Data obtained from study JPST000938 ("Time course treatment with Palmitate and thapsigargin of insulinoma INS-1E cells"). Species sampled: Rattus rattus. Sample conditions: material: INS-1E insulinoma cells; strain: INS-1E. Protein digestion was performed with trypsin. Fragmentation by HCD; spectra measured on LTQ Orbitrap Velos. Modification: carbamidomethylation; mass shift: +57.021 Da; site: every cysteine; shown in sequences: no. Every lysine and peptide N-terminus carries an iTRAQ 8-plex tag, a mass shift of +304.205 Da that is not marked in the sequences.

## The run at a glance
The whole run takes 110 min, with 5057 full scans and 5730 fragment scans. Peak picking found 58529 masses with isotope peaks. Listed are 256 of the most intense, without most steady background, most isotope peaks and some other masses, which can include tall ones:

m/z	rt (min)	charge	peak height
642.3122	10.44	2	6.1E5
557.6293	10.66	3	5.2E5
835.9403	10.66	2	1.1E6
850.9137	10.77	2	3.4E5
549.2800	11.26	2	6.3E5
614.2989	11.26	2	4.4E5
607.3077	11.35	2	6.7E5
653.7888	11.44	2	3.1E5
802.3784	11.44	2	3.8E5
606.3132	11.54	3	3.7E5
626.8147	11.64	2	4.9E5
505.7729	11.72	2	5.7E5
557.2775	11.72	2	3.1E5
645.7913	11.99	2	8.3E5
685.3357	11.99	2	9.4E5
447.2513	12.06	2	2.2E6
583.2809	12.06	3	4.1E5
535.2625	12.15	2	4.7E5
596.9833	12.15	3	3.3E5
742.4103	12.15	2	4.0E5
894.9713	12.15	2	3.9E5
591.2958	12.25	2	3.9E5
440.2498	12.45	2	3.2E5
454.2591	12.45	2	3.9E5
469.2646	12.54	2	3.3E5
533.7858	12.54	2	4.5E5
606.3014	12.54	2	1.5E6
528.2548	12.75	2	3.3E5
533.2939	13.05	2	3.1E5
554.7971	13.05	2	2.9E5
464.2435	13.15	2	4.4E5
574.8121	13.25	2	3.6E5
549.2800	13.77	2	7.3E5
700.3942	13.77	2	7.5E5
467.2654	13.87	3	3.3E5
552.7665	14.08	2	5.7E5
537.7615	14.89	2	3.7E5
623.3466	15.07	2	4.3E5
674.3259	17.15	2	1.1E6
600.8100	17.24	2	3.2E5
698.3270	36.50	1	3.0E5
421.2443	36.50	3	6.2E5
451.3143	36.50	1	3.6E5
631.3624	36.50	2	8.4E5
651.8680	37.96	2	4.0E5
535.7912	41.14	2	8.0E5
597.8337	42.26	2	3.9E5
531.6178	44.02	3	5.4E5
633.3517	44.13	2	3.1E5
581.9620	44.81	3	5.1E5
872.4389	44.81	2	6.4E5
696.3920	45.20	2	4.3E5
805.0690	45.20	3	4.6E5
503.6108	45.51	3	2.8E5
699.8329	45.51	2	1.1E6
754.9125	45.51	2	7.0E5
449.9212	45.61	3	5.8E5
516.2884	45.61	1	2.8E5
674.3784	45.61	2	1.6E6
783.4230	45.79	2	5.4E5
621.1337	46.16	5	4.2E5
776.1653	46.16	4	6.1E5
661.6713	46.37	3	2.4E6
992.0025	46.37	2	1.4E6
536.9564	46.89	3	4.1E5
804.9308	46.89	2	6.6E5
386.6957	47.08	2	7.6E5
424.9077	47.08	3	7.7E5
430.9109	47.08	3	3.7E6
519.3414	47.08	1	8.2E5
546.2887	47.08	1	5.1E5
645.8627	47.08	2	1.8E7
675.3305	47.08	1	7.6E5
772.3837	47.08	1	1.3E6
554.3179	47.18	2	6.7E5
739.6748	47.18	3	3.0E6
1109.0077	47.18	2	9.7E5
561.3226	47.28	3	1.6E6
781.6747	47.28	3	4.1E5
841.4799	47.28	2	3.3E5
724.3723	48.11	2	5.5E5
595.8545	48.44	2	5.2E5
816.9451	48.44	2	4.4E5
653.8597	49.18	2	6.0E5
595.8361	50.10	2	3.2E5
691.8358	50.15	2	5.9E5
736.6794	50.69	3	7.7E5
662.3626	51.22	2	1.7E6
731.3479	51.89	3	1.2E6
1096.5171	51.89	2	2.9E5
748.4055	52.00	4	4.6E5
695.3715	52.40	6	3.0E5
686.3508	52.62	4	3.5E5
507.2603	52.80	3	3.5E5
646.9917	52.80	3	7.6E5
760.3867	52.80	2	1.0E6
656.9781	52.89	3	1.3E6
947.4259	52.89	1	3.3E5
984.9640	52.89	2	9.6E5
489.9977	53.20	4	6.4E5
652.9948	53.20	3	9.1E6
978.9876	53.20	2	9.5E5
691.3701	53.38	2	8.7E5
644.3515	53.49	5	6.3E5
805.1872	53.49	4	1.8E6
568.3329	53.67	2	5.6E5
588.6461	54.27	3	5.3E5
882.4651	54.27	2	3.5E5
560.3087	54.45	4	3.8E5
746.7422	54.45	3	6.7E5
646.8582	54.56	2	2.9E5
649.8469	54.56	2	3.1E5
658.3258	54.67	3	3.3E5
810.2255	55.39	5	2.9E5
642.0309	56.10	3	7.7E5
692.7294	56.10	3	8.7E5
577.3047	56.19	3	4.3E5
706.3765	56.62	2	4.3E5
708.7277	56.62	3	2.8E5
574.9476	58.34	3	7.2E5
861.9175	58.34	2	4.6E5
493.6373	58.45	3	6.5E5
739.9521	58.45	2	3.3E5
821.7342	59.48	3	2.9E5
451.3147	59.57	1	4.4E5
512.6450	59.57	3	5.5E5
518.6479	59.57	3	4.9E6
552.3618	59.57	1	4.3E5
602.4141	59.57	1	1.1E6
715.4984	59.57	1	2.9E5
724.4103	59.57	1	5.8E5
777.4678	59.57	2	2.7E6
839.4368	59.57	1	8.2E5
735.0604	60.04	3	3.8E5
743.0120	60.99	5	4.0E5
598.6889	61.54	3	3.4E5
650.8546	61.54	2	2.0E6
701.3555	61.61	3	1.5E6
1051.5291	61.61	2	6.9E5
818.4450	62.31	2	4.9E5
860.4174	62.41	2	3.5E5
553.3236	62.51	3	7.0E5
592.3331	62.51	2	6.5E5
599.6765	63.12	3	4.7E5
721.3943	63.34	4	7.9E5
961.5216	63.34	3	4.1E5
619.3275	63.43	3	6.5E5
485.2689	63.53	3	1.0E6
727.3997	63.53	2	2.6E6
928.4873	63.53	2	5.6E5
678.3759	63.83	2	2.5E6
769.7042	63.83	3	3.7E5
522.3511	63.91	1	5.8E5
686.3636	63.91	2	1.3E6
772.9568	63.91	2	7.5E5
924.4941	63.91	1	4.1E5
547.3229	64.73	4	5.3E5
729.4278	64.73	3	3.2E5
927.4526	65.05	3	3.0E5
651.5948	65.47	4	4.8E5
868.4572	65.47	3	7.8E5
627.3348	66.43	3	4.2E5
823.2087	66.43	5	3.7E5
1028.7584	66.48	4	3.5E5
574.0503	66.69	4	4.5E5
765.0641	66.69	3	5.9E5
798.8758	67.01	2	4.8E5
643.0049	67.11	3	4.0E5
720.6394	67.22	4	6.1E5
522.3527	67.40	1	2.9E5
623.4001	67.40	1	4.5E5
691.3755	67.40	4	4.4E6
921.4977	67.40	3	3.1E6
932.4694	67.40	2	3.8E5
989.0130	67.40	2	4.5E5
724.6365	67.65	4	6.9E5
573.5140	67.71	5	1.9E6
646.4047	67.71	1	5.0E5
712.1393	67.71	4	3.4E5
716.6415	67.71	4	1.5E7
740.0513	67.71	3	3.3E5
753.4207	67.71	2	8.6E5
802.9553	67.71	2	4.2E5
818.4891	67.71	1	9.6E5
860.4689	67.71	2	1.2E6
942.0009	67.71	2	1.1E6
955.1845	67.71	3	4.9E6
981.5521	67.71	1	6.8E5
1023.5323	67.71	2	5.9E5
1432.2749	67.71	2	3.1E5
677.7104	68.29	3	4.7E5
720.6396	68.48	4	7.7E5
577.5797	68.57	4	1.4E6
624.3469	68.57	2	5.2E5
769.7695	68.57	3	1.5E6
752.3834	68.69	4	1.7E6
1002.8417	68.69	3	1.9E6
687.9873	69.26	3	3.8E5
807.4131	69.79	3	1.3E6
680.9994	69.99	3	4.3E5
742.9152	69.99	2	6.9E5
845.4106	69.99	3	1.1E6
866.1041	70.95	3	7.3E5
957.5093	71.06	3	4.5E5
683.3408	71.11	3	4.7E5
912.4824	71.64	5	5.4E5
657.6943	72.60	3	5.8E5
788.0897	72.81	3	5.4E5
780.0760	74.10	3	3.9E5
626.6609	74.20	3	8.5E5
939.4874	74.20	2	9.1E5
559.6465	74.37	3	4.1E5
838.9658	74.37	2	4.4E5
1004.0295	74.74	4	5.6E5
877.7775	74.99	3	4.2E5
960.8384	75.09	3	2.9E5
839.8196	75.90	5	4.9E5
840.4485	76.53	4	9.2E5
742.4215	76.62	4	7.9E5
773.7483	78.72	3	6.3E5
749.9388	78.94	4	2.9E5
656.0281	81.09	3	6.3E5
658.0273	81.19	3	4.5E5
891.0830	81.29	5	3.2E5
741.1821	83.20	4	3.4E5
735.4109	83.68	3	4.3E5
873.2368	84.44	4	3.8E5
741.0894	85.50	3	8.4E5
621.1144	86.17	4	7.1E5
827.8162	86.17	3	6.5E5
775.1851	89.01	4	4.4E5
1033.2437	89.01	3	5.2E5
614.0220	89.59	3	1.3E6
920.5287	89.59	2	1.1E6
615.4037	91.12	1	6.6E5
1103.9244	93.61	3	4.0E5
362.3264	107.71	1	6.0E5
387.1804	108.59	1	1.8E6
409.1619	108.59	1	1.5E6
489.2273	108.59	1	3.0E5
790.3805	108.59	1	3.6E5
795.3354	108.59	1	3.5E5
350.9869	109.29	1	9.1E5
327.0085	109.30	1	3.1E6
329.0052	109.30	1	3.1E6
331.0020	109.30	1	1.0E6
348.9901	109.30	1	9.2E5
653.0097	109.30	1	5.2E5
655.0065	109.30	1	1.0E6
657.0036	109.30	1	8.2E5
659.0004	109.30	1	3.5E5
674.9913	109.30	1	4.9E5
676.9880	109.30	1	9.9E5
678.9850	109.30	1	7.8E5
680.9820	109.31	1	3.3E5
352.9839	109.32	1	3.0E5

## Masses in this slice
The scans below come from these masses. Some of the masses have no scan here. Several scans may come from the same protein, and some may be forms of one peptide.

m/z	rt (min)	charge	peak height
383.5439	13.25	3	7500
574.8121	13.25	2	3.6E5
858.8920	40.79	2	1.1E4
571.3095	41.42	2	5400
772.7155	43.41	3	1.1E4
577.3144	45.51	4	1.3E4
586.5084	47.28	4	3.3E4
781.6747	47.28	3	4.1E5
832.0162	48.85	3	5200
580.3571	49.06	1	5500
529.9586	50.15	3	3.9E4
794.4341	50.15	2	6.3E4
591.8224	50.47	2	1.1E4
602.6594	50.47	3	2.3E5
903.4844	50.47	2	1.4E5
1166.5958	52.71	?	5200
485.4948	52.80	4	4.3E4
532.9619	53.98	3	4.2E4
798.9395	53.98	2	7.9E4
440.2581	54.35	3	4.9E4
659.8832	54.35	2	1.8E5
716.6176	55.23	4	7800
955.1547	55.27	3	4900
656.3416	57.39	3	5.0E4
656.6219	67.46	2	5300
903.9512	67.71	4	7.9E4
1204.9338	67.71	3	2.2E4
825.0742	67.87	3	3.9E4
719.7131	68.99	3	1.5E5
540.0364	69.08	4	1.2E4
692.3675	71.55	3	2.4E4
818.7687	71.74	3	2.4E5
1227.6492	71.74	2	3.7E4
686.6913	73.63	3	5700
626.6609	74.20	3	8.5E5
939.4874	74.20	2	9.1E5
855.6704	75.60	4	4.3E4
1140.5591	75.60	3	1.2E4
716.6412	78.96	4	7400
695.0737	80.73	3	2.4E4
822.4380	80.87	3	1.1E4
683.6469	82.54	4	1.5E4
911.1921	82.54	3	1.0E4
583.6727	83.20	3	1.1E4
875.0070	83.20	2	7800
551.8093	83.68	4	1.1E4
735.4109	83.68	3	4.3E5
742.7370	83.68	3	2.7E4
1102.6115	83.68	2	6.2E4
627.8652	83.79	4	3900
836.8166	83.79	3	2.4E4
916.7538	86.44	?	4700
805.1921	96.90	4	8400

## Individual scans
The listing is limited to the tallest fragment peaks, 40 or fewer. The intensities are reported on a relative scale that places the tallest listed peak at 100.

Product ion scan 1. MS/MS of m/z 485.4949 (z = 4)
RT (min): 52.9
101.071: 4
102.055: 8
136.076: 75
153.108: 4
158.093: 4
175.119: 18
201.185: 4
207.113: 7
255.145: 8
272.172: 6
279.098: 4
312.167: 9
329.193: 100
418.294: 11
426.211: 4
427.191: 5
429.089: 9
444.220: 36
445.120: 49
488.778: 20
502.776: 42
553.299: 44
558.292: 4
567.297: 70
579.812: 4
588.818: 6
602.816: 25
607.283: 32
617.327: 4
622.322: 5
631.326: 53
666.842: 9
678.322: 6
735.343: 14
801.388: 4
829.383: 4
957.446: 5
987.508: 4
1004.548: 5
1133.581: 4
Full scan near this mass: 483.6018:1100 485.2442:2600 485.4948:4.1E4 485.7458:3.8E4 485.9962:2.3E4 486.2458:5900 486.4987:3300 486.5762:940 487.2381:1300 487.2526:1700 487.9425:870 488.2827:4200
Proposed sequence: IFRD[-18.0106]GEEAGAYDGPR
Assignment confidence: about even
Could also be: IFRDGE[-18.0106]EAGAYDGPR, less likely
What each peak is for the first candidate: Imm-E 102.06; Imm-Y 136.08; y1-NH3 158.09; y1 175.12; y2-NH3 255.15; y2 272.17; int. YD 279.10; y3-NH3 312.17; y3 329.19; b1 418.29; y4-H2O 426.21; y4-NH3 427.19; y4 444.22; b6^2 502.78; b7-H2O^2 558.29; b7^2 567.30; b8^2 602.82; y5 607.28; b9-H2O^2 622.32; b9^2 631.33; b10^2 666.84; y6 678.32; y7 735.34; b6 1004.55; b7 1133.58

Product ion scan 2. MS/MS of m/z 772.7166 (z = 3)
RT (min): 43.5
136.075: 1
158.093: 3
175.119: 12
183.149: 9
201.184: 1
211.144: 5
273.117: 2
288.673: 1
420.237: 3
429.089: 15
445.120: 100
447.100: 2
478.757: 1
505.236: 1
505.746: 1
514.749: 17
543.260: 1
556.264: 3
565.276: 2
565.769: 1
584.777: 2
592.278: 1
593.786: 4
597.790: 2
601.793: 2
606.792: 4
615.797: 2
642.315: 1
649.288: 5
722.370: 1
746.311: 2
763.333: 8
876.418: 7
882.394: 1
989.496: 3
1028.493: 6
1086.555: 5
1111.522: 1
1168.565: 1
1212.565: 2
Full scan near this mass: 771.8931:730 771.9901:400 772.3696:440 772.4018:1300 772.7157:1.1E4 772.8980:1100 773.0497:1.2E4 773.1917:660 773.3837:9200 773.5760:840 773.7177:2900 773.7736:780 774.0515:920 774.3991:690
Proposed sequence: DRYSSDTTPLLNGSSQDR
Assignment confidence: almost certain
What each peak is: Imm-Y 136.08; y1-NH3 158.09; y1 175.12; y2-NH3 273.12; b2^2 288.67; b1 420.24; y4 505.24; b6-H2O^2 505.75; b6^2 514.75; b7-H2O^2 556.26; b7^2 565.28; b7^2 iso1 565.77; b8-H2O^2 606.79; b8^2 615.80; y6 649.29; b3-NH3 722.37; y7-NH3 746.31; y7 763.33; y8 876.42; y9 989.50; b6 1028.49; y10 1086.56; b7-H2O 1111.52; b8-H2O 1212.57

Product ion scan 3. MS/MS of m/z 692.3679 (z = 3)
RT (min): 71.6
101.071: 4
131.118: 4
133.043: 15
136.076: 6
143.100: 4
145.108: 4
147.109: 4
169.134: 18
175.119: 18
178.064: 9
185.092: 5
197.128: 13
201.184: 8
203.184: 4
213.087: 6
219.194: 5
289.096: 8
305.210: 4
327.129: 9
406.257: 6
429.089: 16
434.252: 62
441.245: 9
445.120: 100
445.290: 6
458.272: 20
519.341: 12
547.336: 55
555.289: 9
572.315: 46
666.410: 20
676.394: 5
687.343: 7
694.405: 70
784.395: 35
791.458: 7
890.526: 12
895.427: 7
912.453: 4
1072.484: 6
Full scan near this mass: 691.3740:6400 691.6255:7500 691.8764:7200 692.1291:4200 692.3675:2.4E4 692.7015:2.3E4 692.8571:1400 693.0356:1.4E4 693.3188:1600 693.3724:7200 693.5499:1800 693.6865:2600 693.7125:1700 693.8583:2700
Proposed sequence: ELFPVLCQPDNPSVR
Assignment confidence: almost certain
What each peak is: Imm-Q 101.07; Imm-C(cam) 133.04; int. PV-CO 169.13; y1 175.12; int. PS 185.09; int. PV 197.13; int. PD 213.09; int. CQ 289.10; cleaved tag 305.21; int. PDN 327.13; a1 406.26; b1 434.25; y4-NH3 441.25; y4 458.27; a2 519.34; b2 547.34; y5-NH3 555.29; y5 572.32; a3 666.41; b3-H2O 676.39; y6 687.34; b3 694.41; y7 784.40; b4 791.46; b5 890.53; y8-NH3 895.43; y8 912.45; y9 1072.48

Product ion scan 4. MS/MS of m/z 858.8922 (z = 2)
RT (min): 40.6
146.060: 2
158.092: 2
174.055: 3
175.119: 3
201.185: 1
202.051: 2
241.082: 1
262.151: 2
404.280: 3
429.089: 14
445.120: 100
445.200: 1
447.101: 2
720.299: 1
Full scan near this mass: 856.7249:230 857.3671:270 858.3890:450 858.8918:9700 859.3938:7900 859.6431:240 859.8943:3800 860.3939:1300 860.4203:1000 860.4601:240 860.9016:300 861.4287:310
Proposed sequence: none found

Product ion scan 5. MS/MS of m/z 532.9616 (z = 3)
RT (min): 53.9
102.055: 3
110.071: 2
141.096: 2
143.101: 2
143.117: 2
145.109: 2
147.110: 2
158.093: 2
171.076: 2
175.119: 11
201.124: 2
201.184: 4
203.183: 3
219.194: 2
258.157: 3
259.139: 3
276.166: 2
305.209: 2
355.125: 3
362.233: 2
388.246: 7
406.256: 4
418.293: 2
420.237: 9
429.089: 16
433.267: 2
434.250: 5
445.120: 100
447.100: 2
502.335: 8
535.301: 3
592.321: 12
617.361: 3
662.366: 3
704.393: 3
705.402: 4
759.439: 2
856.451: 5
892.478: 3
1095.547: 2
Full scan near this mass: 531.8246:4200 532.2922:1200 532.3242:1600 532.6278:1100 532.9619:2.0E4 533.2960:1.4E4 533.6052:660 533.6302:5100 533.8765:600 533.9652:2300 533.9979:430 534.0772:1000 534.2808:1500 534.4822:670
Proposed sequence: TEGISTSDIITR
Assignment confidence: almost certain
What each peak is: Imm-E 102.06; y1-NH3 158.09; y1 175.12; y2-H2O 258.16; y2-NH3 259.14; y2 276.17; cleaved tag 305.21; b1 406.26; y4 502.34; b2 535.30; b3 592.32; y5 617.36; y6 704.39; b4 705.40; y8 892.48; b8 1095.55

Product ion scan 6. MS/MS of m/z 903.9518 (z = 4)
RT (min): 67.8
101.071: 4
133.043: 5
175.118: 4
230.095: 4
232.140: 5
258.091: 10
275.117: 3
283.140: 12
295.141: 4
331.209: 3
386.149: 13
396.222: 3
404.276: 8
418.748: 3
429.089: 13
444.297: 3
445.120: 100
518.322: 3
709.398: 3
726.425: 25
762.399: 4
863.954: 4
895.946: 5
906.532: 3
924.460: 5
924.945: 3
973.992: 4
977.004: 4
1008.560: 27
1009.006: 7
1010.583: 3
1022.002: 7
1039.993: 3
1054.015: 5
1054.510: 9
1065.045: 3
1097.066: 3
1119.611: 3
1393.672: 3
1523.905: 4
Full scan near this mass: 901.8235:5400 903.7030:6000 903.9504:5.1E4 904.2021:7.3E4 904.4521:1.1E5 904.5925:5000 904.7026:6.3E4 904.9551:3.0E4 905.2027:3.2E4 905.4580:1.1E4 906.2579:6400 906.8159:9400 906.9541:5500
Proposed sequence: VNEDTM[+15.9949]ELIRGPDGVCIPCQPGQPGQLVGR
Assignment confidence: highly likely
What each peak is: Imm-Q 101.07; Imm-C(cam) 133.04; y1 175.12; y2 232.14; int. QPG 283.14; y3 331.21; int. PCQ 386.15; int. PGQL 396.22; b1 404.28; y4 444.30; b2 518.32; y7-NH3 709.40; y7 726.43; b4 762.40; b13^2 895.95; b14^2 924.46; b15^2 973.99; y10 1008.56; b16^2 1054.02; b16^2 iso1 1054.51

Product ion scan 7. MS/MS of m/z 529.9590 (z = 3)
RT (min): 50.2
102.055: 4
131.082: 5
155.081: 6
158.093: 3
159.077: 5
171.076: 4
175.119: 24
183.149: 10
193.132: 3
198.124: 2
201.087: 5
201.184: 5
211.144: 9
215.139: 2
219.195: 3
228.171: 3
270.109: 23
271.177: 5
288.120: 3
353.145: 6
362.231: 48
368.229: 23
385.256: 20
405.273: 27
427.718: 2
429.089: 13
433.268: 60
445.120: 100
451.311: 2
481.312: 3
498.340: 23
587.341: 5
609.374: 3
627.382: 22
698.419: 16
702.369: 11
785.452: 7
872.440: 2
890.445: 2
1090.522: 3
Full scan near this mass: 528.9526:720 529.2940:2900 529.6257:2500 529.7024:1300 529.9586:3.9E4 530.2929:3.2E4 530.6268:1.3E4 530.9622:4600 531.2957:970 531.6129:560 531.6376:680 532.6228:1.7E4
Proposed sequence: GAPGDTSAELPLR
Assignment confidence: almost certain
What each peak is: Imm-E 102.06; int. SA-CO 131.08; int. PG 155.08; y1-NH3 158.09; int. SA 159.08; y1 175.12; int. LP-CO 183.15; y3^2 193.13; int. AE 201.09; int. LP 211.14; int. PGD 270.11; y2-NH3 271.18; int. SAE 288.12; b1 362.23; y3-NH3 368.23; y3 385.26; a2 405.27; b2 433.27; y4-NH3 481.31; y4 498.34; b4 587.34; y5-H2O 609.37; y5 627.38; y6 698.42; b5 702.37; y7 785.45; b7-H2O 872.44; b7 890.45; b9 1090.52

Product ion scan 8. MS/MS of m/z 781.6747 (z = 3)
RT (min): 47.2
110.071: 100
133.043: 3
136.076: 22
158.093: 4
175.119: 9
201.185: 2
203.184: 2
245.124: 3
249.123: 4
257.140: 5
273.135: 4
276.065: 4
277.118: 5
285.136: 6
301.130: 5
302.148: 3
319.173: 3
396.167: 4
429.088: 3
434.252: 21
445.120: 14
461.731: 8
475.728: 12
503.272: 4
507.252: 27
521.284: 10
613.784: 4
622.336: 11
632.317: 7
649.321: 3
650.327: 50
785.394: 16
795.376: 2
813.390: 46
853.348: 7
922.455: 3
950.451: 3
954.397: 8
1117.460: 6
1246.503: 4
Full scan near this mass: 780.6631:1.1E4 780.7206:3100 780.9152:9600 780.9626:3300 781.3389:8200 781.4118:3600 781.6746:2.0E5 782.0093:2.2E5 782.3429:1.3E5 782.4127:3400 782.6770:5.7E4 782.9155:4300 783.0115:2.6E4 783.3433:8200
Proposed sequence: ESEYHFEYTACDSTGSR
Assignment confidence: almost certain
What each peak is: Imm-H 110.07; Imm-C(cam) 133.04; Imm-Y 136.08; y1-NH3 158.09; y1 175.12; y2-NH3 245.12; int. FE-CO 249.12; int. HF-CO 257.14; int. YH-CO 273.14; int. CD 276.07; int. FE 277.12; int. HF 285.14; int. YH 301.13; y3-NH3 302.15; y3 319.17; b1 434.25; b5^2 475.73; b2-H2O 503.27; y5 507.25; b2 521.28; b7^2 613.78; a3 622.34; b3-H2O 632.32; b3 650.33; a4 785.39; b4-H2O 795.38; b4 813.39; y8 853.35; a5 922.46; b5 950.45; y9 954.40; y10 1117.46; y11 1246.50

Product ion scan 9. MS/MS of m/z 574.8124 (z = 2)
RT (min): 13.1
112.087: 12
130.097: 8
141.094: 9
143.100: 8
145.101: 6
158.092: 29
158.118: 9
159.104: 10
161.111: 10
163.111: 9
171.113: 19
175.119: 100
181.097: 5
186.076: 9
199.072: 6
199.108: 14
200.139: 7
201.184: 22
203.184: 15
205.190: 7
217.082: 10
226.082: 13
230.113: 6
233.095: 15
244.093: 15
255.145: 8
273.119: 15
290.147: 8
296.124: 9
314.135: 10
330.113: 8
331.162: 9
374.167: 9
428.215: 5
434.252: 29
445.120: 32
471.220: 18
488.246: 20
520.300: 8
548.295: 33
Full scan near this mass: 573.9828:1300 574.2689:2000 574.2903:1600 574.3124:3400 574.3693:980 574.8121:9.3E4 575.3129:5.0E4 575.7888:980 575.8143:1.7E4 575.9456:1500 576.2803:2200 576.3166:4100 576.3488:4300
Proposed sequence: ENIPTDR
Assignment confidence: almost certain
What each peak is: Imm-R-NH3 112.09; y1-NH3 158.09; int. PT-CO 171.11; y1 175.12; int. PT-H2O 181.10; int. TD-H2O 199.07; int. PT 199.11; int. TD 217.08; y2-NH3 273.12; y2 290.15; int. PTD-H2O 296.12; int. PTD 314.14; y3-NH3 374.17; b1 434.25; y4-NH3 471.22; y4 488.25; a2 520.30; b2 548.30

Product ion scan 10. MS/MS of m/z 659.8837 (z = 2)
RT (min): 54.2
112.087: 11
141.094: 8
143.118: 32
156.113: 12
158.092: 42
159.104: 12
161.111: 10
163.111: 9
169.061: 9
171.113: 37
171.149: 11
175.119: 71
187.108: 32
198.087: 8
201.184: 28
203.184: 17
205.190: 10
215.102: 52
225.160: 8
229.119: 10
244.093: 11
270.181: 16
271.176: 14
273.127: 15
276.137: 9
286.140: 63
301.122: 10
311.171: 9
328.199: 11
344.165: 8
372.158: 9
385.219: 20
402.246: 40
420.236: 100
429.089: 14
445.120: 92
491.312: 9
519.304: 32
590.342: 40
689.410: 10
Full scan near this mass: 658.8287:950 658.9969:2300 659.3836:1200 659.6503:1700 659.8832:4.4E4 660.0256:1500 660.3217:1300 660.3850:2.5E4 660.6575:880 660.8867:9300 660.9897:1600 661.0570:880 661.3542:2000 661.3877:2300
Proposed sequence: DVAVVEGGLR
Assignment confidence: almost certain
What each peak is: Imm-R-NH3 112.09; int. VA-CO 143.12; y1-NH3 158.09; int. VA 171.11; y1 175.12; int. VE 229.12; int. EGG 244.09; int. VAV 270.18; y2-NH3 271.18; int. VEG 286.14; y3-NH3 328.20; y4-NH3 385.22; y4 402.25; b1 420.24; a2 491.31; b2 519.30; b3 590.34; b4 689.41

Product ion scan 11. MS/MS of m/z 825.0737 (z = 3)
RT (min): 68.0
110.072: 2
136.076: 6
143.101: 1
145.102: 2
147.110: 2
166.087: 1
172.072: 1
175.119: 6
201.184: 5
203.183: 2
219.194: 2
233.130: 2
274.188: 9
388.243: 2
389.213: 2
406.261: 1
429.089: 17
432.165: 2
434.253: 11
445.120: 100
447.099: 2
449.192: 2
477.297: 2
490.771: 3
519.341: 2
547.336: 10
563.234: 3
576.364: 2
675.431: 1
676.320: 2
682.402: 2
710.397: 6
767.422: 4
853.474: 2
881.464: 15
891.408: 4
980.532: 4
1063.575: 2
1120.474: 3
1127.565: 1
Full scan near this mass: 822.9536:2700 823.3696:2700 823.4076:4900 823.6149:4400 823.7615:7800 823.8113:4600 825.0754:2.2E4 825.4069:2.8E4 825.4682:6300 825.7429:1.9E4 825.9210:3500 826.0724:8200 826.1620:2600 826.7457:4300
Proposed sequence: ELYGNVM[+15.9949]LLNDSQLNNCR
Assignment confidence: almost certain
What each peak is: Imm-Y 136.08; y1 175.12; a1 406.26; y3-NH3 432.17; b1 434.25; y3 449.19; a2 519.34; b2 547.34; y4 563.23; y5 676.32; a3 682.40; b3 710.40; b4 767.42; a5 853.47; b5 881.46; y7 891.41; b6 980.53; b7-CH4SO 1063.58; y9 1120.47; b7 1127.57

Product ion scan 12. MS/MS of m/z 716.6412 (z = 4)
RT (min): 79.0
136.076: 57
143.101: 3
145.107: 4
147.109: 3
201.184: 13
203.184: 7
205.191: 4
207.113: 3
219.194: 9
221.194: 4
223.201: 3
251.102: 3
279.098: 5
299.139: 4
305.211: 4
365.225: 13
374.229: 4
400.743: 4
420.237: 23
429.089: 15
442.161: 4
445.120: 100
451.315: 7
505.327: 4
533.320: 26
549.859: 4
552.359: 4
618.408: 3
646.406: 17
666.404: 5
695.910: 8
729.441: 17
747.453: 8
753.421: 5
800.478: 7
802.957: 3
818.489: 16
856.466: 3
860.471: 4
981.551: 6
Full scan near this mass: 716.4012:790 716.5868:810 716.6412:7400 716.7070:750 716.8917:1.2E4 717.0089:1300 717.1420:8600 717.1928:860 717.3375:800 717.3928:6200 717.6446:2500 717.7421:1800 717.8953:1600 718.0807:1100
Proposed sequence: DLLTAYYDVDYEKNTK
Assignment confidence: almost certain
What each peak is: Imm-Y 136.08; int. YD-CO 251.10; int. YD 279.10; cleaved tag 305.21; b1 420.24; int. YYD 442.16; y1 451.32; a2 505.33; b2 533.32; y4^2 549.86; y2 552.36; a3 618.41; b3 646.41; y3 666.40; y6^2 695.91; b4-H2O 729.44; b4 747.45; y7^2 753.42; b5-H2O 800.48; y8^2 802.96; b5 818.49; y9^2 860.47; b6 981.55

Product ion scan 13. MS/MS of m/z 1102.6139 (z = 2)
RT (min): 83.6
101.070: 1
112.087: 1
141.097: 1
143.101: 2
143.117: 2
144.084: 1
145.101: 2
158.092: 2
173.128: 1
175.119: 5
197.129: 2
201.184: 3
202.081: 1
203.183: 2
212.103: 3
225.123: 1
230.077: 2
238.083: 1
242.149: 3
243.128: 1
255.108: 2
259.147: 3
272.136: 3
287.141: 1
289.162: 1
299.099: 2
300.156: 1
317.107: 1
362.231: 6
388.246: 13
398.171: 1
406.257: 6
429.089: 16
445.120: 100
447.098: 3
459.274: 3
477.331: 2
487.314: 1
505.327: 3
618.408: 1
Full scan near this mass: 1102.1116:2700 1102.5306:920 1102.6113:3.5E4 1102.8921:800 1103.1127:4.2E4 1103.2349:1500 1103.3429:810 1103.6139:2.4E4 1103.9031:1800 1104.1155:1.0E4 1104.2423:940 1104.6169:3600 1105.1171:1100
Proposed sequence: TVLQIDNSVASALEGINR
Assignment confidence: highly likely
What each peak is: Imm-Q 101.07; Imm-R-NH3 112.09; y1-NH3 158.09; y1 175.12; y2-NH3 272.14; y2 289.16; b1 406.26; y4 459.27; a2 477.33; b2-H2O 487.31; b2 505.33; b3 618.41

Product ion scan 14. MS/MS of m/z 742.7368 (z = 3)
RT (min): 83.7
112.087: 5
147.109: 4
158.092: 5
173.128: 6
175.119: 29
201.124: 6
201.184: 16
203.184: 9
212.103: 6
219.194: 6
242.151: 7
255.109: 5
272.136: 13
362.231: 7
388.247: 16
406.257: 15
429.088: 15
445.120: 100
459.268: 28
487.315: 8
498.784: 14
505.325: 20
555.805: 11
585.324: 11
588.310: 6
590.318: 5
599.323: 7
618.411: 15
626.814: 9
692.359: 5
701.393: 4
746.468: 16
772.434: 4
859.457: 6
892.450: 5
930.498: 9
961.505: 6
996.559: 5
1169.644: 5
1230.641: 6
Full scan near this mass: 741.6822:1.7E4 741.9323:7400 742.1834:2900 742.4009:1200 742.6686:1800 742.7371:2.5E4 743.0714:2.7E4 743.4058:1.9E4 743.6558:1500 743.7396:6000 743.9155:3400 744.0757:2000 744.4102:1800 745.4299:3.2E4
Against scan 13, the neutral mass is about 21.98 Da heavier. The peaks in common include scan 13's b1, b2, b3, y1 and y4.
Proposed sequence: TVLQIDNSVASALEGINR with a sodium ion in place of a proton (+21.982 Da); the site is not settled
Assignment confidence: highly likely
What each peak is: Imm-R-NH3 112.09; y1-NH3 158.09; y1 175.12; int. LQ 242.15; y2-NH3 272.14; b1 406.26; y4 459.27; b2-H2O 487.32; b2 505.33; y5 588.31; b3 618.41; y6 701.39; b4 746.47; y7 772.43; y8 859.46; y9 930.50; b6 996.56; y12 1230.64

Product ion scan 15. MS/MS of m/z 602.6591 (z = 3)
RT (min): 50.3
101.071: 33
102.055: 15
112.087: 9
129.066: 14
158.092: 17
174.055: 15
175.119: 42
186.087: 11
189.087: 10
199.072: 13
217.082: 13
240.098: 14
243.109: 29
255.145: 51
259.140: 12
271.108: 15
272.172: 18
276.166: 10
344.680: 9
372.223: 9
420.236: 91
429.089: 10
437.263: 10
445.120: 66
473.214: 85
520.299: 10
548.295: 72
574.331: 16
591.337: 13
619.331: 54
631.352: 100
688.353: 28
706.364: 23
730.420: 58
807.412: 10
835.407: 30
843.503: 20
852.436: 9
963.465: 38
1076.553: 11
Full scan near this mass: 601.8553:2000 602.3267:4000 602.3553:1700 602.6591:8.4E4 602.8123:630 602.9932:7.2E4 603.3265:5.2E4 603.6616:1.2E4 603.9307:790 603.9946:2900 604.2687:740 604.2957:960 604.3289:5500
Proposed sequence: DQASEQLVGGQLTR
Assignment confidence: almost certain
What each peak is: Imm-Q 101.07; Imm-E 102.06; Imm-R-NH3 112.09; y1-NH3 158.09; y1 175.12; int. GQ 186.09; int. SE-CO 189.09; int. SE-H2O 199.07; int. SE 217.08; int. GGQ 243.11; y2-NH3 259.14; y2 276.17; y3-NH3 372.22; b1 420.24; a2 520.30; b2 548.30; y5 574.33; a3 591.34; b3 619.33; y6 631.35; b4-H2O 688.35; b4 706.36; y7 730.42; a5 807.41; b5 835.41; y8 843.50; b6 963.47; b7 1076.55

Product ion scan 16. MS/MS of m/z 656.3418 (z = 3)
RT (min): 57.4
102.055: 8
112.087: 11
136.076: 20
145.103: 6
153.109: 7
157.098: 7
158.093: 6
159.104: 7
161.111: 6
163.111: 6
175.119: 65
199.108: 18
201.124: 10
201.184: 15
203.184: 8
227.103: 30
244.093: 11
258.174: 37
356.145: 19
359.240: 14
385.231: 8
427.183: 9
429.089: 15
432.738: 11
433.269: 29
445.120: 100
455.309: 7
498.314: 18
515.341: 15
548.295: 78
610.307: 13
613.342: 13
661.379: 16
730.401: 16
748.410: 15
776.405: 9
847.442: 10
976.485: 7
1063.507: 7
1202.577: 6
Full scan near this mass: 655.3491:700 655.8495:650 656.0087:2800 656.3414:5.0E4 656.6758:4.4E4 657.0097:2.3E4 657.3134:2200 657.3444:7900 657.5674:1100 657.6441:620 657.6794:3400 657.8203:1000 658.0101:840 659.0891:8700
Proposed sequence: QDLSPEEAYDLARR
Assignment confidence: almost certain
What each peak is: Imm-E 102.06; Imm-R-NH3 112.09; Imm-Y 136.08; y1-NH3 158.09; y1 175.12; int. PE-CO 199.11; int. LS 201.12; int. PE 227.10; y4^2 258.17; int. PEE 356.15; y3-NH3 385.23; int. PEEA 427.18; y7^2 432.74; b1 433.27; y4-NH3 498.31; y4 515.34; b2 548.30; y10^2 610.31; y5-NH3 613.34; b3 661.38; b4-H2O 730.40; b4 748.41; y6-NH3 776.41; y7-NH3 847.44; y8-NH3 976.49; y10-NH3 1202.58

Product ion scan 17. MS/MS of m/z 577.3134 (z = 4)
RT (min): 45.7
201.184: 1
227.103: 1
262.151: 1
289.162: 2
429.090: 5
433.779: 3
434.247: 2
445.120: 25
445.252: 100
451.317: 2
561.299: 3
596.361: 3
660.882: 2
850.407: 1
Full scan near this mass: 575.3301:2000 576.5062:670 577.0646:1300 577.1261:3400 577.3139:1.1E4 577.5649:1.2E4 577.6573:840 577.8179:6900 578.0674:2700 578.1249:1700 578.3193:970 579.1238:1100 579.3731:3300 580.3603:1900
Proposed sequence: EKPLDEPEAQGLESR
Assignment confidence: highly likely
What each peak is: y2 262.15; b2^2 433.78; b1 434.25; y5 561.30; b5^2 596.36; b6^2 660.88

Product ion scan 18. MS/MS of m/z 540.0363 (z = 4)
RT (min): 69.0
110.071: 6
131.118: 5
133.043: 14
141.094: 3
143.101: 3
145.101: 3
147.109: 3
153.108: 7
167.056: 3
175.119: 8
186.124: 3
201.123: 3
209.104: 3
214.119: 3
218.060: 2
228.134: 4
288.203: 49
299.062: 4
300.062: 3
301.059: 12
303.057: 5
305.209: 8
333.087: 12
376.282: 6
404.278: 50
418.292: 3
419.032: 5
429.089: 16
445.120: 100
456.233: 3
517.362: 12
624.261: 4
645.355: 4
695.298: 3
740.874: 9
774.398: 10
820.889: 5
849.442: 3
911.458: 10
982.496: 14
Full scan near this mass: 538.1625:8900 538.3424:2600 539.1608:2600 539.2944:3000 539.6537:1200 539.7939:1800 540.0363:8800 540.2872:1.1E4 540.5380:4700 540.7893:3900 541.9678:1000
Proposed sequence: VLCGDLNVAHEEIDLR
Assignment confidence: almost certain
What each peak is: Imm-H 110.07; Imm-C(cam) 133.04; y1 175.12; int. NV-CO 186.12; int. AH 209.10; int. NV 214.12; int. CG 218.06; int. LN 228.13; y2 288.20; cleaved tag 305.21; int. CGD 333.09; a1 376.28; b1 404.28; y7^2 456.23; b2 517.36; y5 645.36; y13^2 740.87; y6 774.40; y14^2 820.89; b5 849.44; y7 911.46; y8 982.50

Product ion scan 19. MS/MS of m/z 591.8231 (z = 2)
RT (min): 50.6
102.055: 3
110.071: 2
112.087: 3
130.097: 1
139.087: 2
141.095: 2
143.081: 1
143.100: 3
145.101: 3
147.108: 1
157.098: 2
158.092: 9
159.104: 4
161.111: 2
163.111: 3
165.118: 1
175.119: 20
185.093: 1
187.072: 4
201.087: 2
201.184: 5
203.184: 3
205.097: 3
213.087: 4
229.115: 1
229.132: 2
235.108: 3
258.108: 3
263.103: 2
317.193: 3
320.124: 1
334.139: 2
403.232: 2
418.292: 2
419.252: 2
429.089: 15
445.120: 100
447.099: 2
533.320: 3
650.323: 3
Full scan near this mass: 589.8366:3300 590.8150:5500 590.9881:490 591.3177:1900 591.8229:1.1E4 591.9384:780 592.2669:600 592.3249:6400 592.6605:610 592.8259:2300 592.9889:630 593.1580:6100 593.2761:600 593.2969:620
Proposed sequence: unassigned

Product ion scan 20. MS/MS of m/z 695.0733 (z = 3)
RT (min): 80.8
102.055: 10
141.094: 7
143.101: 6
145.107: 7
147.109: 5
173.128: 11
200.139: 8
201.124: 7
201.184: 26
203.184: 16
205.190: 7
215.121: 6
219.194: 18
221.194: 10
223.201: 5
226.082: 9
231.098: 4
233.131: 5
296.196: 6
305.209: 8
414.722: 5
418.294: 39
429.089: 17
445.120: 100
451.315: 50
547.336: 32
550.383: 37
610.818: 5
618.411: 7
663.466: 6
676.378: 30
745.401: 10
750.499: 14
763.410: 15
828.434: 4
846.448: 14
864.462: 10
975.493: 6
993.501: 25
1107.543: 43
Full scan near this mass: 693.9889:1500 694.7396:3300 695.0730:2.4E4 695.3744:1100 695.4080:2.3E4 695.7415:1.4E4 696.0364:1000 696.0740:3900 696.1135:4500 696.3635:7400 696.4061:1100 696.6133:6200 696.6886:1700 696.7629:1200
Proposed sequence: LEESTENILSIVK
Assignment confidence: almost certain
What each peak is: Imm-E 102.06; int. LS-CO 173.13; int. LS 201.12; int. TE 231.10; cleaved tag 305.21; b1 418.29; y1 451.32; b2 547.34; y2 550.38; y3 663.47; b3 676.38; b4-H2O 745.40; y4 750.50; b4 763.41; b5-H2O 846.45; b5 864.46; b6-H2O 975.49; b6 993.50; b7 1107.54

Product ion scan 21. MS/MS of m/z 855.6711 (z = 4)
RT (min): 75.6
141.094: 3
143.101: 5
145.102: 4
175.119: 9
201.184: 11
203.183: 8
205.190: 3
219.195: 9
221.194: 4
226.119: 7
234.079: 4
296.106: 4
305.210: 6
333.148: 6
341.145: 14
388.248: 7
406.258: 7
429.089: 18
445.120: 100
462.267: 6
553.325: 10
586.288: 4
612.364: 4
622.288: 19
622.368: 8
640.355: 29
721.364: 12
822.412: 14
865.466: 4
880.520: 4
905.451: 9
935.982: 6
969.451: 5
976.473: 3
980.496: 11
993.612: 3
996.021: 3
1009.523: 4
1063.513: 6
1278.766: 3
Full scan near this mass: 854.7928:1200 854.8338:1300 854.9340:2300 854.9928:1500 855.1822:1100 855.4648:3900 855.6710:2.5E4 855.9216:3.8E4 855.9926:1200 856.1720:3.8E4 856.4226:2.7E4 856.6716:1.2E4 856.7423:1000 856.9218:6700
Proposed sequence: TFSPQDLDDDKFFQSAM[+15.9949]TVCSSLR
Assignment confidence: almost certain
What each peak is: y1 175.12; cleaved tag 305.21; int. PQD 341.15; b1 406.26; y4 462.27; b2 553.33; a3 612.36; y5 622.29; b3 640.36; y6 721.36; y7 822.41; b5 865.47; y8-CH4SO 905.45; b11^2 935.98; y8 969.45; y9-CH4SO 976.47; b6 980.50; b12^2 1009.52; y10-CH4SO 1063.51

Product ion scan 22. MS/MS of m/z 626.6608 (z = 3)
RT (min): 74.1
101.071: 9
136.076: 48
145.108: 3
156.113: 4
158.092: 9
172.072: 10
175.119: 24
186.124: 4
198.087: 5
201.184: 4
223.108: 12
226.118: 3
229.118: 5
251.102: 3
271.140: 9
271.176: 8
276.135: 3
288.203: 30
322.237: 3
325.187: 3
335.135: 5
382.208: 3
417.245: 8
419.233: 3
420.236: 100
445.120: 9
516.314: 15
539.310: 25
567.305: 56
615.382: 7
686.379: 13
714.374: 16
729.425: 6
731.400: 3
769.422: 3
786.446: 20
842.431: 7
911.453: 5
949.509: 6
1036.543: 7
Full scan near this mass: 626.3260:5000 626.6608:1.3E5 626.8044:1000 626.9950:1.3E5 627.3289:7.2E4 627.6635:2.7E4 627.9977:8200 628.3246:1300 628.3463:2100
Proposed sequence: DFFQSYGNVVELR
Assignment confidence: almost certain
What each peak is: Imm-Q 101.07; Imm-Y 136.08; y1-NH3 158.09; int. GN 172.07; y1 175.12; int. SY-CO 223.11; int. VE 229.12; int. SY 251.10; int. GNV 271.14; y2-NH3 271.18; int. FQ 276.14; y2 288.20; int. YGN 335.14; y3 417.25; b1 420.24; y4 516.31; a2 539.31; b2 567.31; y5 615.38; a3 686.38; b3 714.37; y6 729.43; y7-NH3 769.42; y7 786.45; b4 842.43; b5-H2O 911.45; y8 949.51; y9 1036.54

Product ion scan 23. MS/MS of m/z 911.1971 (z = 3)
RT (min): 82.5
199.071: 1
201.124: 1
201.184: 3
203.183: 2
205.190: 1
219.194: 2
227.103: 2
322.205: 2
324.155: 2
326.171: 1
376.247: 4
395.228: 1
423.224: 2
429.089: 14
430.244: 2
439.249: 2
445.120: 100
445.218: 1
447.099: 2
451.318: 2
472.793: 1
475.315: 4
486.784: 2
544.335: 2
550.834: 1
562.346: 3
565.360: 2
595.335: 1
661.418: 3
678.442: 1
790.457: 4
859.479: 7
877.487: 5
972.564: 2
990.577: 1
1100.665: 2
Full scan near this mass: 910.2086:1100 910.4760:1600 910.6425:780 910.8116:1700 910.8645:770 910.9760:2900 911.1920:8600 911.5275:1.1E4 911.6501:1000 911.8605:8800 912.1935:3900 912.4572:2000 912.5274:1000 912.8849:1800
Proposed sequence: AVSVESLQALSELPPEVLNK
Assignment confidence: almost certain
What each peak is: int. PPE 324.16; int. PEV 326.17; b1 376.25; int. PPEV 423.22; int. PEVL 439.25; y1 451.32; b2 475.32; b3-H2O 544.34; y7^2 550.83; b3 562.35; y2 565.36; b4 661.42; y3 678.44; b5 790.46; b6-H2O 859.48; b6 877.49; b7-H2O 972.56; b7 990.58; y7 1100.67

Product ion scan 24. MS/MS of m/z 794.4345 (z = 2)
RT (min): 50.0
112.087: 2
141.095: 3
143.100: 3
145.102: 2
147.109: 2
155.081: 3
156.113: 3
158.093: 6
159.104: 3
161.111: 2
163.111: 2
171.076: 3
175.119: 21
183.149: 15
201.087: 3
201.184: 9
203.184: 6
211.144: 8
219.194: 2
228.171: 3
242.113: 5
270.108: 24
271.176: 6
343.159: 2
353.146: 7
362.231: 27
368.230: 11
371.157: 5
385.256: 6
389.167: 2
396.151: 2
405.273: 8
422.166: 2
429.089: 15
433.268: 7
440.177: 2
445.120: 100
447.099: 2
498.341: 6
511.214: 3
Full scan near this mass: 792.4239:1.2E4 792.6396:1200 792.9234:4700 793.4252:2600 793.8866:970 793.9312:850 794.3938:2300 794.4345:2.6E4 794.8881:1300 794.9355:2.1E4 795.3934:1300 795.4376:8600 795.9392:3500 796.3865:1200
Same neutral mass as scan 7, in a different charge state and at about the same time. Shared peaks include that scan's b1, b2, y1, y3 and y4.
Proposed sequence: GAPGDTSAELPLR
Assignment confidence: highly likely
What each peak is: Imm-R-NH3 112.09; y1-NH3 158.09; y1 175.12; int. PGD 270.11; y2-NH3 271.18; b1 362.23; y3-NH3 368.23; int. PGDT 371.16; y3 385.26; int. TSAE 389.17; a2 405.27; b2 433.27; y4 498.34

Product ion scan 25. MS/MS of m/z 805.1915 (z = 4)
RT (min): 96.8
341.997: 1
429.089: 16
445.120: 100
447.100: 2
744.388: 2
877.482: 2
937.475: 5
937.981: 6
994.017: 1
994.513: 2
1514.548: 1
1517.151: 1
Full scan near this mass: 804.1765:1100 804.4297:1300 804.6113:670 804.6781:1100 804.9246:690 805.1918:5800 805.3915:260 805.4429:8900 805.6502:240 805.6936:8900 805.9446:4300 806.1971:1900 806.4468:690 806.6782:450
Proposed sequence: QAAAQEERLADLASDLLLQYLLQGGAR
Assignment confidence: about even
What each peak is: b11^2 744.39; y8 877.48; b15^2 937.48; b15^2 iso1 937.98; b16^2 994.02; b16^2 iso1 994.51

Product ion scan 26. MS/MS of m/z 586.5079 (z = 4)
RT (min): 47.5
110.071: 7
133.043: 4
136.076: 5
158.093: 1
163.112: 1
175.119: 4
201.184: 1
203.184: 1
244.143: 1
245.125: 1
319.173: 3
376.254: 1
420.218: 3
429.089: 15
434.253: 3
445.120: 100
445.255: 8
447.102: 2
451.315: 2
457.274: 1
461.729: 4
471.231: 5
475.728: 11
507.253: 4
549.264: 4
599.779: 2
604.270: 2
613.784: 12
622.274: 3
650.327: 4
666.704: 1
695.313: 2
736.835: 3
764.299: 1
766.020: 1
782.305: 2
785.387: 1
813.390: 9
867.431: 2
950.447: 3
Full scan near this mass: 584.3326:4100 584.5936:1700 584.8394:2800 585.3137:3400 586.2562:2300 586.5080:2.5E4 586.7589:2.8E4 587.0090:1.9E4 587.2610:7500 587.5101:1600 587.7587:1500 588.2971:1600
The same neutral mass as scan 8, at another charge and at about the same time. The peaks in common include that scan's b3, b4, b5, b5^2, b7^2, y1, y3 and y5.
Proposed sequence: ESEYHFEYTACDSTGSR
Assignment confidence: almost certain
What each peak is: Imm-H 110.07; Imm-C(cam) 133.04; Imm-Y 136.08; y1-NH3 158.09; y1 175.12; y2-H2O 244.14; y2-NH3 245.13; y3 319.17; y4 420.22; b1 434.25; b5^2 475.73; y5 507.25; b6^2 549.26; y6-H2O 604.27; b7^2 613.78; y6 622.27; b3 650.33; b8^2 695.31; b9-H2O^2 736.84; y7-H2O 764.30; y7 782.31; a4 785.39; b4 813.39; b5 950.45

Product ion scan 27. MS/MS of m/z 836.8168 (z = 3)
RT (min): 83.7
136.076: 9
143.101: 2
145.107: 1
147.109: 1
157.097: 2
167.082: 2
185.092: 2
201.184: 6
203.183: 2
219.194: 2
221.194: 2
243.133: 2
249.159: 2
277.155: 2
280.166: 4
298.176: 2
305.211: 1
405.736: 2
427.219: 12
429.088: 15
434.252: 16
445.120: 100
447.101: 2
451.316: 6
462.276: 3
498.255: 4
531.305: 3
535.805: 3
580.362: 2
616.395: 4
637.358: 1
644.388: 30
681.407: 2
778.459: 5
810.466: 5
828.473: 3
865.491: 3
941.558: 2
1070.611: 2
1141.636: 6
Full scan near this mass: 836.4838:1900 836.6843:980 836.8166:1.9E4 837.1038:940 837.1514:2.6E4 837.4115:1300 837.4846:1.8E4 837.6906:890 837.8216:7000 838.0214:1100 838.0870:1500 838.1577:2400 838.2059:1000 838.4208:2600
Proposed sequence: EPIPSLEAIYLLSPTEK
Assignment confidence: almost certain
What each peak is: Imm-Y 136.08; int. IPS-H2O 280.17; int. IPS 298.18; cleaved tag 305.21; int. PSLE 427.22; b1 434.25; y1 451.32; int. PSLEA 498.26; b2 531.31; y2 580.36; a3 616.40; int. PIPSLE 637.36; b3 644.39; y3 681.41; y4 778.46; b5-H2O 810.47; b5 828.47; y5 865.49; b6 941.56; b7 1070.61; b8 1141.64

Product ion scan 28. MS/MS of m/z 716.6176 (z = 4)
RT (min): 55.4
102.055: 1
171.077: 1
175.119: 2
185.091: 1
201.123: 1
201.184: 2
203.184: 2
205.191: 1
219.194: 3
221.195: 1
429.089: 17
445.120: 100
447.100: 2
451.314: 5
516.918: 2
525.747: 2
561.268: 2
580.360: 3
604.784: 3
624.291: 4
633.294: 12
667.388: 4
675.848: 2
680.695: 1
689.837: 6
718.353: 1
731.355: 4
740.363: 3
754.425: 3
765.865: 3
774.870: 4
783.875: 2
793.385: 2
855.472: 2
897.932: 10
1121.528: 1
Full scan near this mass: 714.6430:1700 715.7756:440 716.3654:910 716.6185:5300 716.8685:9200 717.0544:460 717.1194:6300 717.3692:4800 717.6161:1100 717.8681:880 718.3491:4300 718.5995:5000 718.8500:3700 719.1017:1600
Proposed sequence: GRCDEQASGLTSLDLTTSSEK
Assignment confidence: almost certain
What each peak is: Imm-E 102.06; y1 451.31; b6^2 525.75; b7^2 561.27; y2 580.36; b8^2 604.78; b9-H2O^2 624.29; b9^2 633.29; y3 667.39; b10^2 689.84; b11-H2O^2 731.36; b11^2 740.36; y4 754.43; b12-H2O^2 774.87; b12^2 783.88; b4 793.39; y5 855.47; b14^2 897.93; b7 1121.53

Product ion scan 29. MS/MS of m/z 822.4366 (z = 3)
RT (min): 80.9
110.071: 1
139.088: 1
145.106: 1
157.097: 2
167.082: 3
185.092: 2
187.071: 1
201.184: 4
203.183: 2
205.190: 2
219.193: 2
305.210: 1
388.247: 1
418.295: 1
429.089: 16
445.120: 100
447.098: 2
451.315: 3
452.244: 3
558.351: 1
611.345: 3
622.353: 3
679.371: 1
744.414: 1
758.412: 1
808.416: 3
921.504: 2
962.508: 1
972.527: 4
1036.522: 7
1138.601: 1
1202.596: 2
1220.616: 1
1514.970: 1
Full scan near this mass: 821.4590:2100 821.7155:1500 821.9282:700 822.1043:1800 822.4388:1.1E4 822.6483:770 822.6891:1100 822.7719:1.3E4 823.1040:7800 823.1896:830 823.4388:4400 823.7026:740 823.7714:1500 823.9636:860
Proposed sequence: M[+15.9949]GIGELDPSIAVGFFCK
Assignment confidence: almost certain
What each peak is: cleaved tag 305.21; y1 451.32; b1 452.24; b3-CH4SO 558.35; y2 611.35; b3 622.35; b4 679.37; b5-CH4SO 744.41; y3 758.41; b5 808.42; b6 921.50; y5 962.51; b7-CH4SO 972.53; b7 1036.52; b9-H2O 1202.60; b9 1220.62

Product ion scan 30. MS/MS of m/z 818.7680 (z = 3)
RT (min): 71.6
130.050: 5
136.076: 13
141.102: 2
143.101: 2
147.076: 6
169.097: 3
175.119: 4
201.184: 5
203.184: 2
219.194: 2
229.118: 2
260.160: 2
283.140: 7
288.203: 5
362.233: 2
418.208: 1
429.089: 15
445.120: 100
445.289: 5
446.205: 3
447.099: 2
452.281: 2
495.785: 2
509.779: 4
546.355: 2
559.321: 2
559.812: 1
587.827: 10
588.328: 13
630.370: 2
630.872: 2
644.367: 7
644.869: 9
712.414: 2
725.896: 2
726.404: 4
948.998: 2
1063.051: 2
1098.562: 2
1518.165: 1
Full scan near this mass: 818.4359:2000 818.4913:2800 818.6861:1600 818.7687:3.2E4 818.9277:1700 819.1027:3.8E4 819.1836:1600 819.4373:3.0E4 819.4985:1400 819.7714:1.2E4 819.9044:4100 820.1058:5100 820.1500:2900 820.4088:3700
Proposed sequence: GRLDSGQVGLYPANYVEAIQ
Assignment confidence: highly likely
What each peak is: y1-NH3 130.05; Imm-Y 136.08; y1 147.08; y2 260.16; int. PAN 283.14; b1 362.23; int. YPAN 446.21; b7^2 509.78; b9^2 587.83; b9^2 iso1 588.33; b10^2 644.37; b10^2 iso1 644.87; b11^2 725.90; b11^2 iso1 726.40

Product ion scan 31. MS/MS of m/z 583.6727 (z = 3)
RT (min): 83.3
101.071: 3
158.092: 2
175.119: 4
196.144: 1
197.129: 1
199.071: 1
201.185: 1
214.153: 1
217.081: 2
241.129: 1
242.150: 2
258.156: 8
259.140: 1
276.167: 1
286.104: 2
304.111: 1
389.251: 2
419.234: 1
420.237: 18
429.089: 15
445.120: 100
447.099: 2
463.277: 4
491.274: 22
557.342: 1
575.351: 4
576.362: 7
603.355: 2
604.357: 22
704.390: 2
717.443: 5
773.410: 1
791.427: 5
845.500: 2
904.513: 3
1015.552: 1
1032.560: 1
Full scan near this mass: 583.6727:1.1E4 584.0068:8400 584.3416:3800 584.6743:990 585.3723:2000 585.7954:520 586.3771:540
Proposed sequence: DALIQLSESVLTR
Assignment confidence: almost certain
What each peak is: Imm-Q 101.07; y1-NH3 158.09; y1 175.12; int. SE-H2O 199.07; int. IQ-CO 214.15; int. SE 217.08; int. IQ 242.15; y2-H2O 258.16; y2-NH3 259.14; y2 276.17; int. SES-H2O 286.10; int. SES 304.11; y3 389.25; b1 420.24; a2 463.28; b2 491.27; y5-H2O 557.34; y5 575.35; a3 576.36; b3 604.36; y6 704.39; b4 717.44; y7-H2O 773.41; y7 791.43; b5 845.50; y8 904.51; y9-NH3 1015.55; y9 1032.56

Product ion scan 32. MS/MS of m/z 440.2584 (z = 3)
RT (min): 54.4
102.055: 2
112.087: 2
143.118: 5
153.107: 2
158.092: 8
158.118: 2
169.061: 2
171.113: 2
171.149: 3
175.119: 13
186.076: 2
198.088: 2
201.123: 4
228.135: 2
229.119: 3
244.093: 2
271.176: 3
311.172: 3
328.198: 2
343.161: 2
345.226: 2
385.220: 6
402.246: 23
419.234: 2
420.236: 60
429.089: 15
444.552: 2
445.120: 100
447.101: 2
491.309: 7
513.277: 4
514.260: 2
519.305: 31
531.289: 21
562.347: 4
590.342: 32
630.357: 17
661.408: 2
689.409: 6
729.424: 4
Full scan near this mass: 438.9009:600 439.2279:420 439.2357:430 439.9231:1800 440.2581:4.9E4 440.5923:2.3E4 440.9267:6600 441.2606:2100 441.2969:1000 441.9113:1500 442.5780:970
The same neutral mass as scan 10, in a different charge state and at about the same time. Recurring here: that scan's b1, b2, b3, b4, y1 and y4.
Proposed sequence: DVAVVEGGLR
Assignment confidence: almost certain
What each peak is: Imm-E 102.06; Imm-R-NH3 112.09; int. VA-CO 143.12; y1-NH3 158.09; int. VA 171.11; y1 175.12; int. VE-CO 201.12; int. GGL 228.14; int. VE 229.12; int. EGG 244.09; y2-NH3 271.18; y3-NH3 328.20; int. VEGG 343.16; y3 345.23; y4-NH3 385.22; y4 402.25; b1 420.24; a2 491.31; y5-H2O 513.28; y5-NH3 514.26; b2 519.31; y5 531.29; a3 562.35; b3 590.34; y6 630.36; b4 689.41; y7 729.42

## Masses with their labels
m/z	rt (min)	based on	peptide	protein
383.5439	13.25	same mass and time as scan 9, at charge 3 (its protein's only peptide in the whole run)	ENIPTDR	Prpf6 (rests on one peptide)
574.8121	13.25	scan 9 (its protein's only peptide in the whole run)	ENIPTDR	Prpf6 (rests on one peptide)
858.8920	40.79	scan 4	unlabelled	-
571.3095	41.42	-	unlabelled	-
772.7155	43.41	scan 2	DRYSSDTTPLLNGSSQDR	Gosr1
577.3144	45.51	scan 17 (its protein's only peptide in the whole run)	EKPLDEPEAQGLESR	Dido1 (rests on one peptide)
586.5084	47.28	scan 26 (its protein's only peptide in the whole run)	ESEYHFEYTACDSTGSR	Elapor1 (rests on one peptide)
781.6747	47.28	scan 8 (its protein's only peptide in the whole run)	ESEYHFEYTACDSTGSR	Elapor1 (rests on one peptide)
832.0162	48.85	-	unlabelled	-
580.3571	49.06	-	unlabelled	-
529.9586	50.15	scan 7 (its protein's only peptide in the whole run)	GAPGDTSAELPLR	Alkbh3 (rests on one peptide)
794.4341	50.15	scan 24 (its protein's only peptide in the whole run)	GAPGDTSAELPLR	Alkbh3 (rests on one peptide)
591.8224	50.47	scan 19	unlabelled	-
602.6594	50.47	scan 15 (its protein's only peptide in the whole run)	DQASEQLVGGQLTR	Mogs (rests on one peptide)
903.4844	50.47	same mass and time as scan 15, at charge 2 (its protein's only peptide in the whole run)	DQASEQLVGGQLTR	Mogs (rests on one peptide)
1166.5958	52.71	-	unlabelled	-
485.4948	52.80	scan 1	IFRD[-18.0106]GEEAGAYDGPR (site uncertain)	Pdia3
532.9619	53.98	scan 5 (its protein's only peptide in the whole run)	TEGISTSDIITR	Pcyt1a (or a close relative) (rests on one peptide)
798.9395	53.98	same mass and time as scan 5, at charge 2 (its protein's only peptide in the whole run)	TEGISTSDIITR	Pcyt1a (or a close relative) (rests on one peptide)
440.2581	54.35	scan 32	DVAVVEGGLR	Skic2
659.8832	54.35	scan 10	DVAVVEGGLR	Skic2
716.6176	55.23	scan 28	GRCDEQASGLTSLDLTTSSEK	Skic2
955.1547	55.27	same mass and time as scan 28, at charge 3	GRCDEQASGLTSLDLTTSSEK	Skic2
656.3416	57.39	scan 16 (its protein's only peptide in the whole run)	QDLSPEEAYDLARR	Psmb8 (rests on one peptide)
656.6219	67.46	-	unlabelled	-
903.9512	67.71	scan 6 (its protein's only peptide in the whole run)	VNEDTM[+15.9949]ELIRGPDGVCIPCQPGQPGQLVGR	Slc27a4 (rests on one peptide)
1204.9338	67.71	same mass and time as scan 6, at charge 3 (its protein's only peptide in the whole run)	VNEDTM[+15.9949]ELIRGPDGVCIPCQPGQPGQLVGR	Slc27a4 (rests on one peptide)
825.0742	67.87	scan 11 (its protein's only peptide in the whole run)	ELYGNVM[+15.9949]LLNDSQLNNCR	Uhrf1 (rests on one peptide)
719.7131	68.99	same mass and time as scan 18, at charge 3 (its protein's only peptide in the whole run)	VLCGDLNVAHEEIDLR	Apex1 (rests on one peptide)
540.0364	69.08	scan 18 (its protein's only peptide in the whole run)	VLCGDLNVAHEEIDLR	Apex1 (rests on one peptide)
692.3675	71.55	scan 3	ELFPVLCQPDNPSVR	Dhx8
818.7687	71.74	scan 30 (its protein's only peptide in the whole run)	GRLDSGQVGLYPANYVEAIQ	Pacsin2 (rests on one peptide)
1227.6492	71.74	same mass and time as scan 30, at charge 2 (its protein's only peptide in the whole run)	GRLDSGQVGLYPANYVEAIQ	Pacsin2 (rests on one peptide)
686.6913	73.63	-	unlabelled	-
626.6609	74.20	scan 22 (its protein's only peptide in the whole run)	DFFQSYGNVVELR	G3bp1 (rests on one peptide)
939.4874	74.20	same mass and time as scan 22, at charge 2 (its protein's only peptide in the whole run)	DFFQSYGNVVELR	G3bp1 (rests on one peptide)
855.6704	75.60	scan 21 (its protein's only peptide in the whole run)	TFSPQDLDDDKFFQSAM[+15.9949]TVCSSLR	Ptcd3 (rests on one peptide)
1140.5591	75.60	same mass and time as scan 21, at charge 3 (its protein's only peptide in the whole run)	TFSPQDLDDDKFFQSAM[+15.9949]TVCSSLR	Ptcd3 (rests on one peptide)
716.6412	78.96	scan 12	DLLTAYYDVDYEKNTK	Pdia3
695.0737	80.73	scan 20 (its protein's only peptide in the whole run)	LEESTENILSIVK	Similar to regulatory factor X-associated protein (A6JVD9) (rests on one peptide)
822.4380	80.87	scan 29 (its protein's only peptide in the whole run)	M[+15.9949]GIGELDPSIAVGFFCK	Atg4b (rests on one peptide)
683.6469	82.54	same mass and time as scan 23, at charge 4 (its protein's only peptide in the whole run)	AVSVESLQALSELPPEVLNK	Cul7 (rests on one peptide)
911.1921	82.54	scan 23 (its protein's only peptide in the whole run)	AVSVESLQALSELPPEVLNK	Cul7 (rests on one peptide)
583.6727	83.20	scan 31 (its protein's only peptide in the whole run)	DALIQLSESVLTR	Pdss1 (rests on one peptide)
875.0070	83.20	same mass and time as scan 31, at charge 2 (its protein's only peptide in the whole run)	DALIQLSESVLTR	Pdss1 (rests on one peptide)
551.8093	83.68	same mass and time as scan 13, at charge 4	TVLQIDNSVASALEGINR	Tomm34
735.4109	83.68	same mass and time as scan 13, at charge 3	TVLQIDNSVASALEGINR	Tomm34
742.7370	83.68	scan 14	TVLQIDNSVASALEGINR with a sodium ion in place of a proton (+21.982 Da); the site is not settled	Tomm34
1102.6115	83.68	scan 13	TVLQIDNSVASALEGINR	Tomm34
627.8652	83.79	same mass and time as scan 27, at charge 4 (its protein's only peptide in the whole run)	EPIPSLEAIYLLSPTEK	Stxbp2 (rests on one peptide)
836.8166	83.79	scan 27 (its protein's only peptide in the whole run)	EPIPSLEAIYLLSPTEK	Stxbp2 (rests on one peptide)
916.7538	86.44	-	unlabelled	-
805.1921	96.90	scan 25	QAAAQEERLADLASDLLLQYLLQGGAR (uncertain)	Vgf, if the peptide is right

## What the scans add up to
- Scans 1 and 12: 2 peptides of Protein disulfide-isomerase A3 (Pdia3, P11598, Rattus norvegicus). These scans cover residues 105-119 and 259-274 of its 505 residues.
- Scans 10, 28 and 32: 2 peptides of SKI2 subunit of superkiller complex (Skic2, A0ABK0KVJ4, Rattus norvegicus). These scans cover residues 574-594 and 990-999 of its 1244 residues.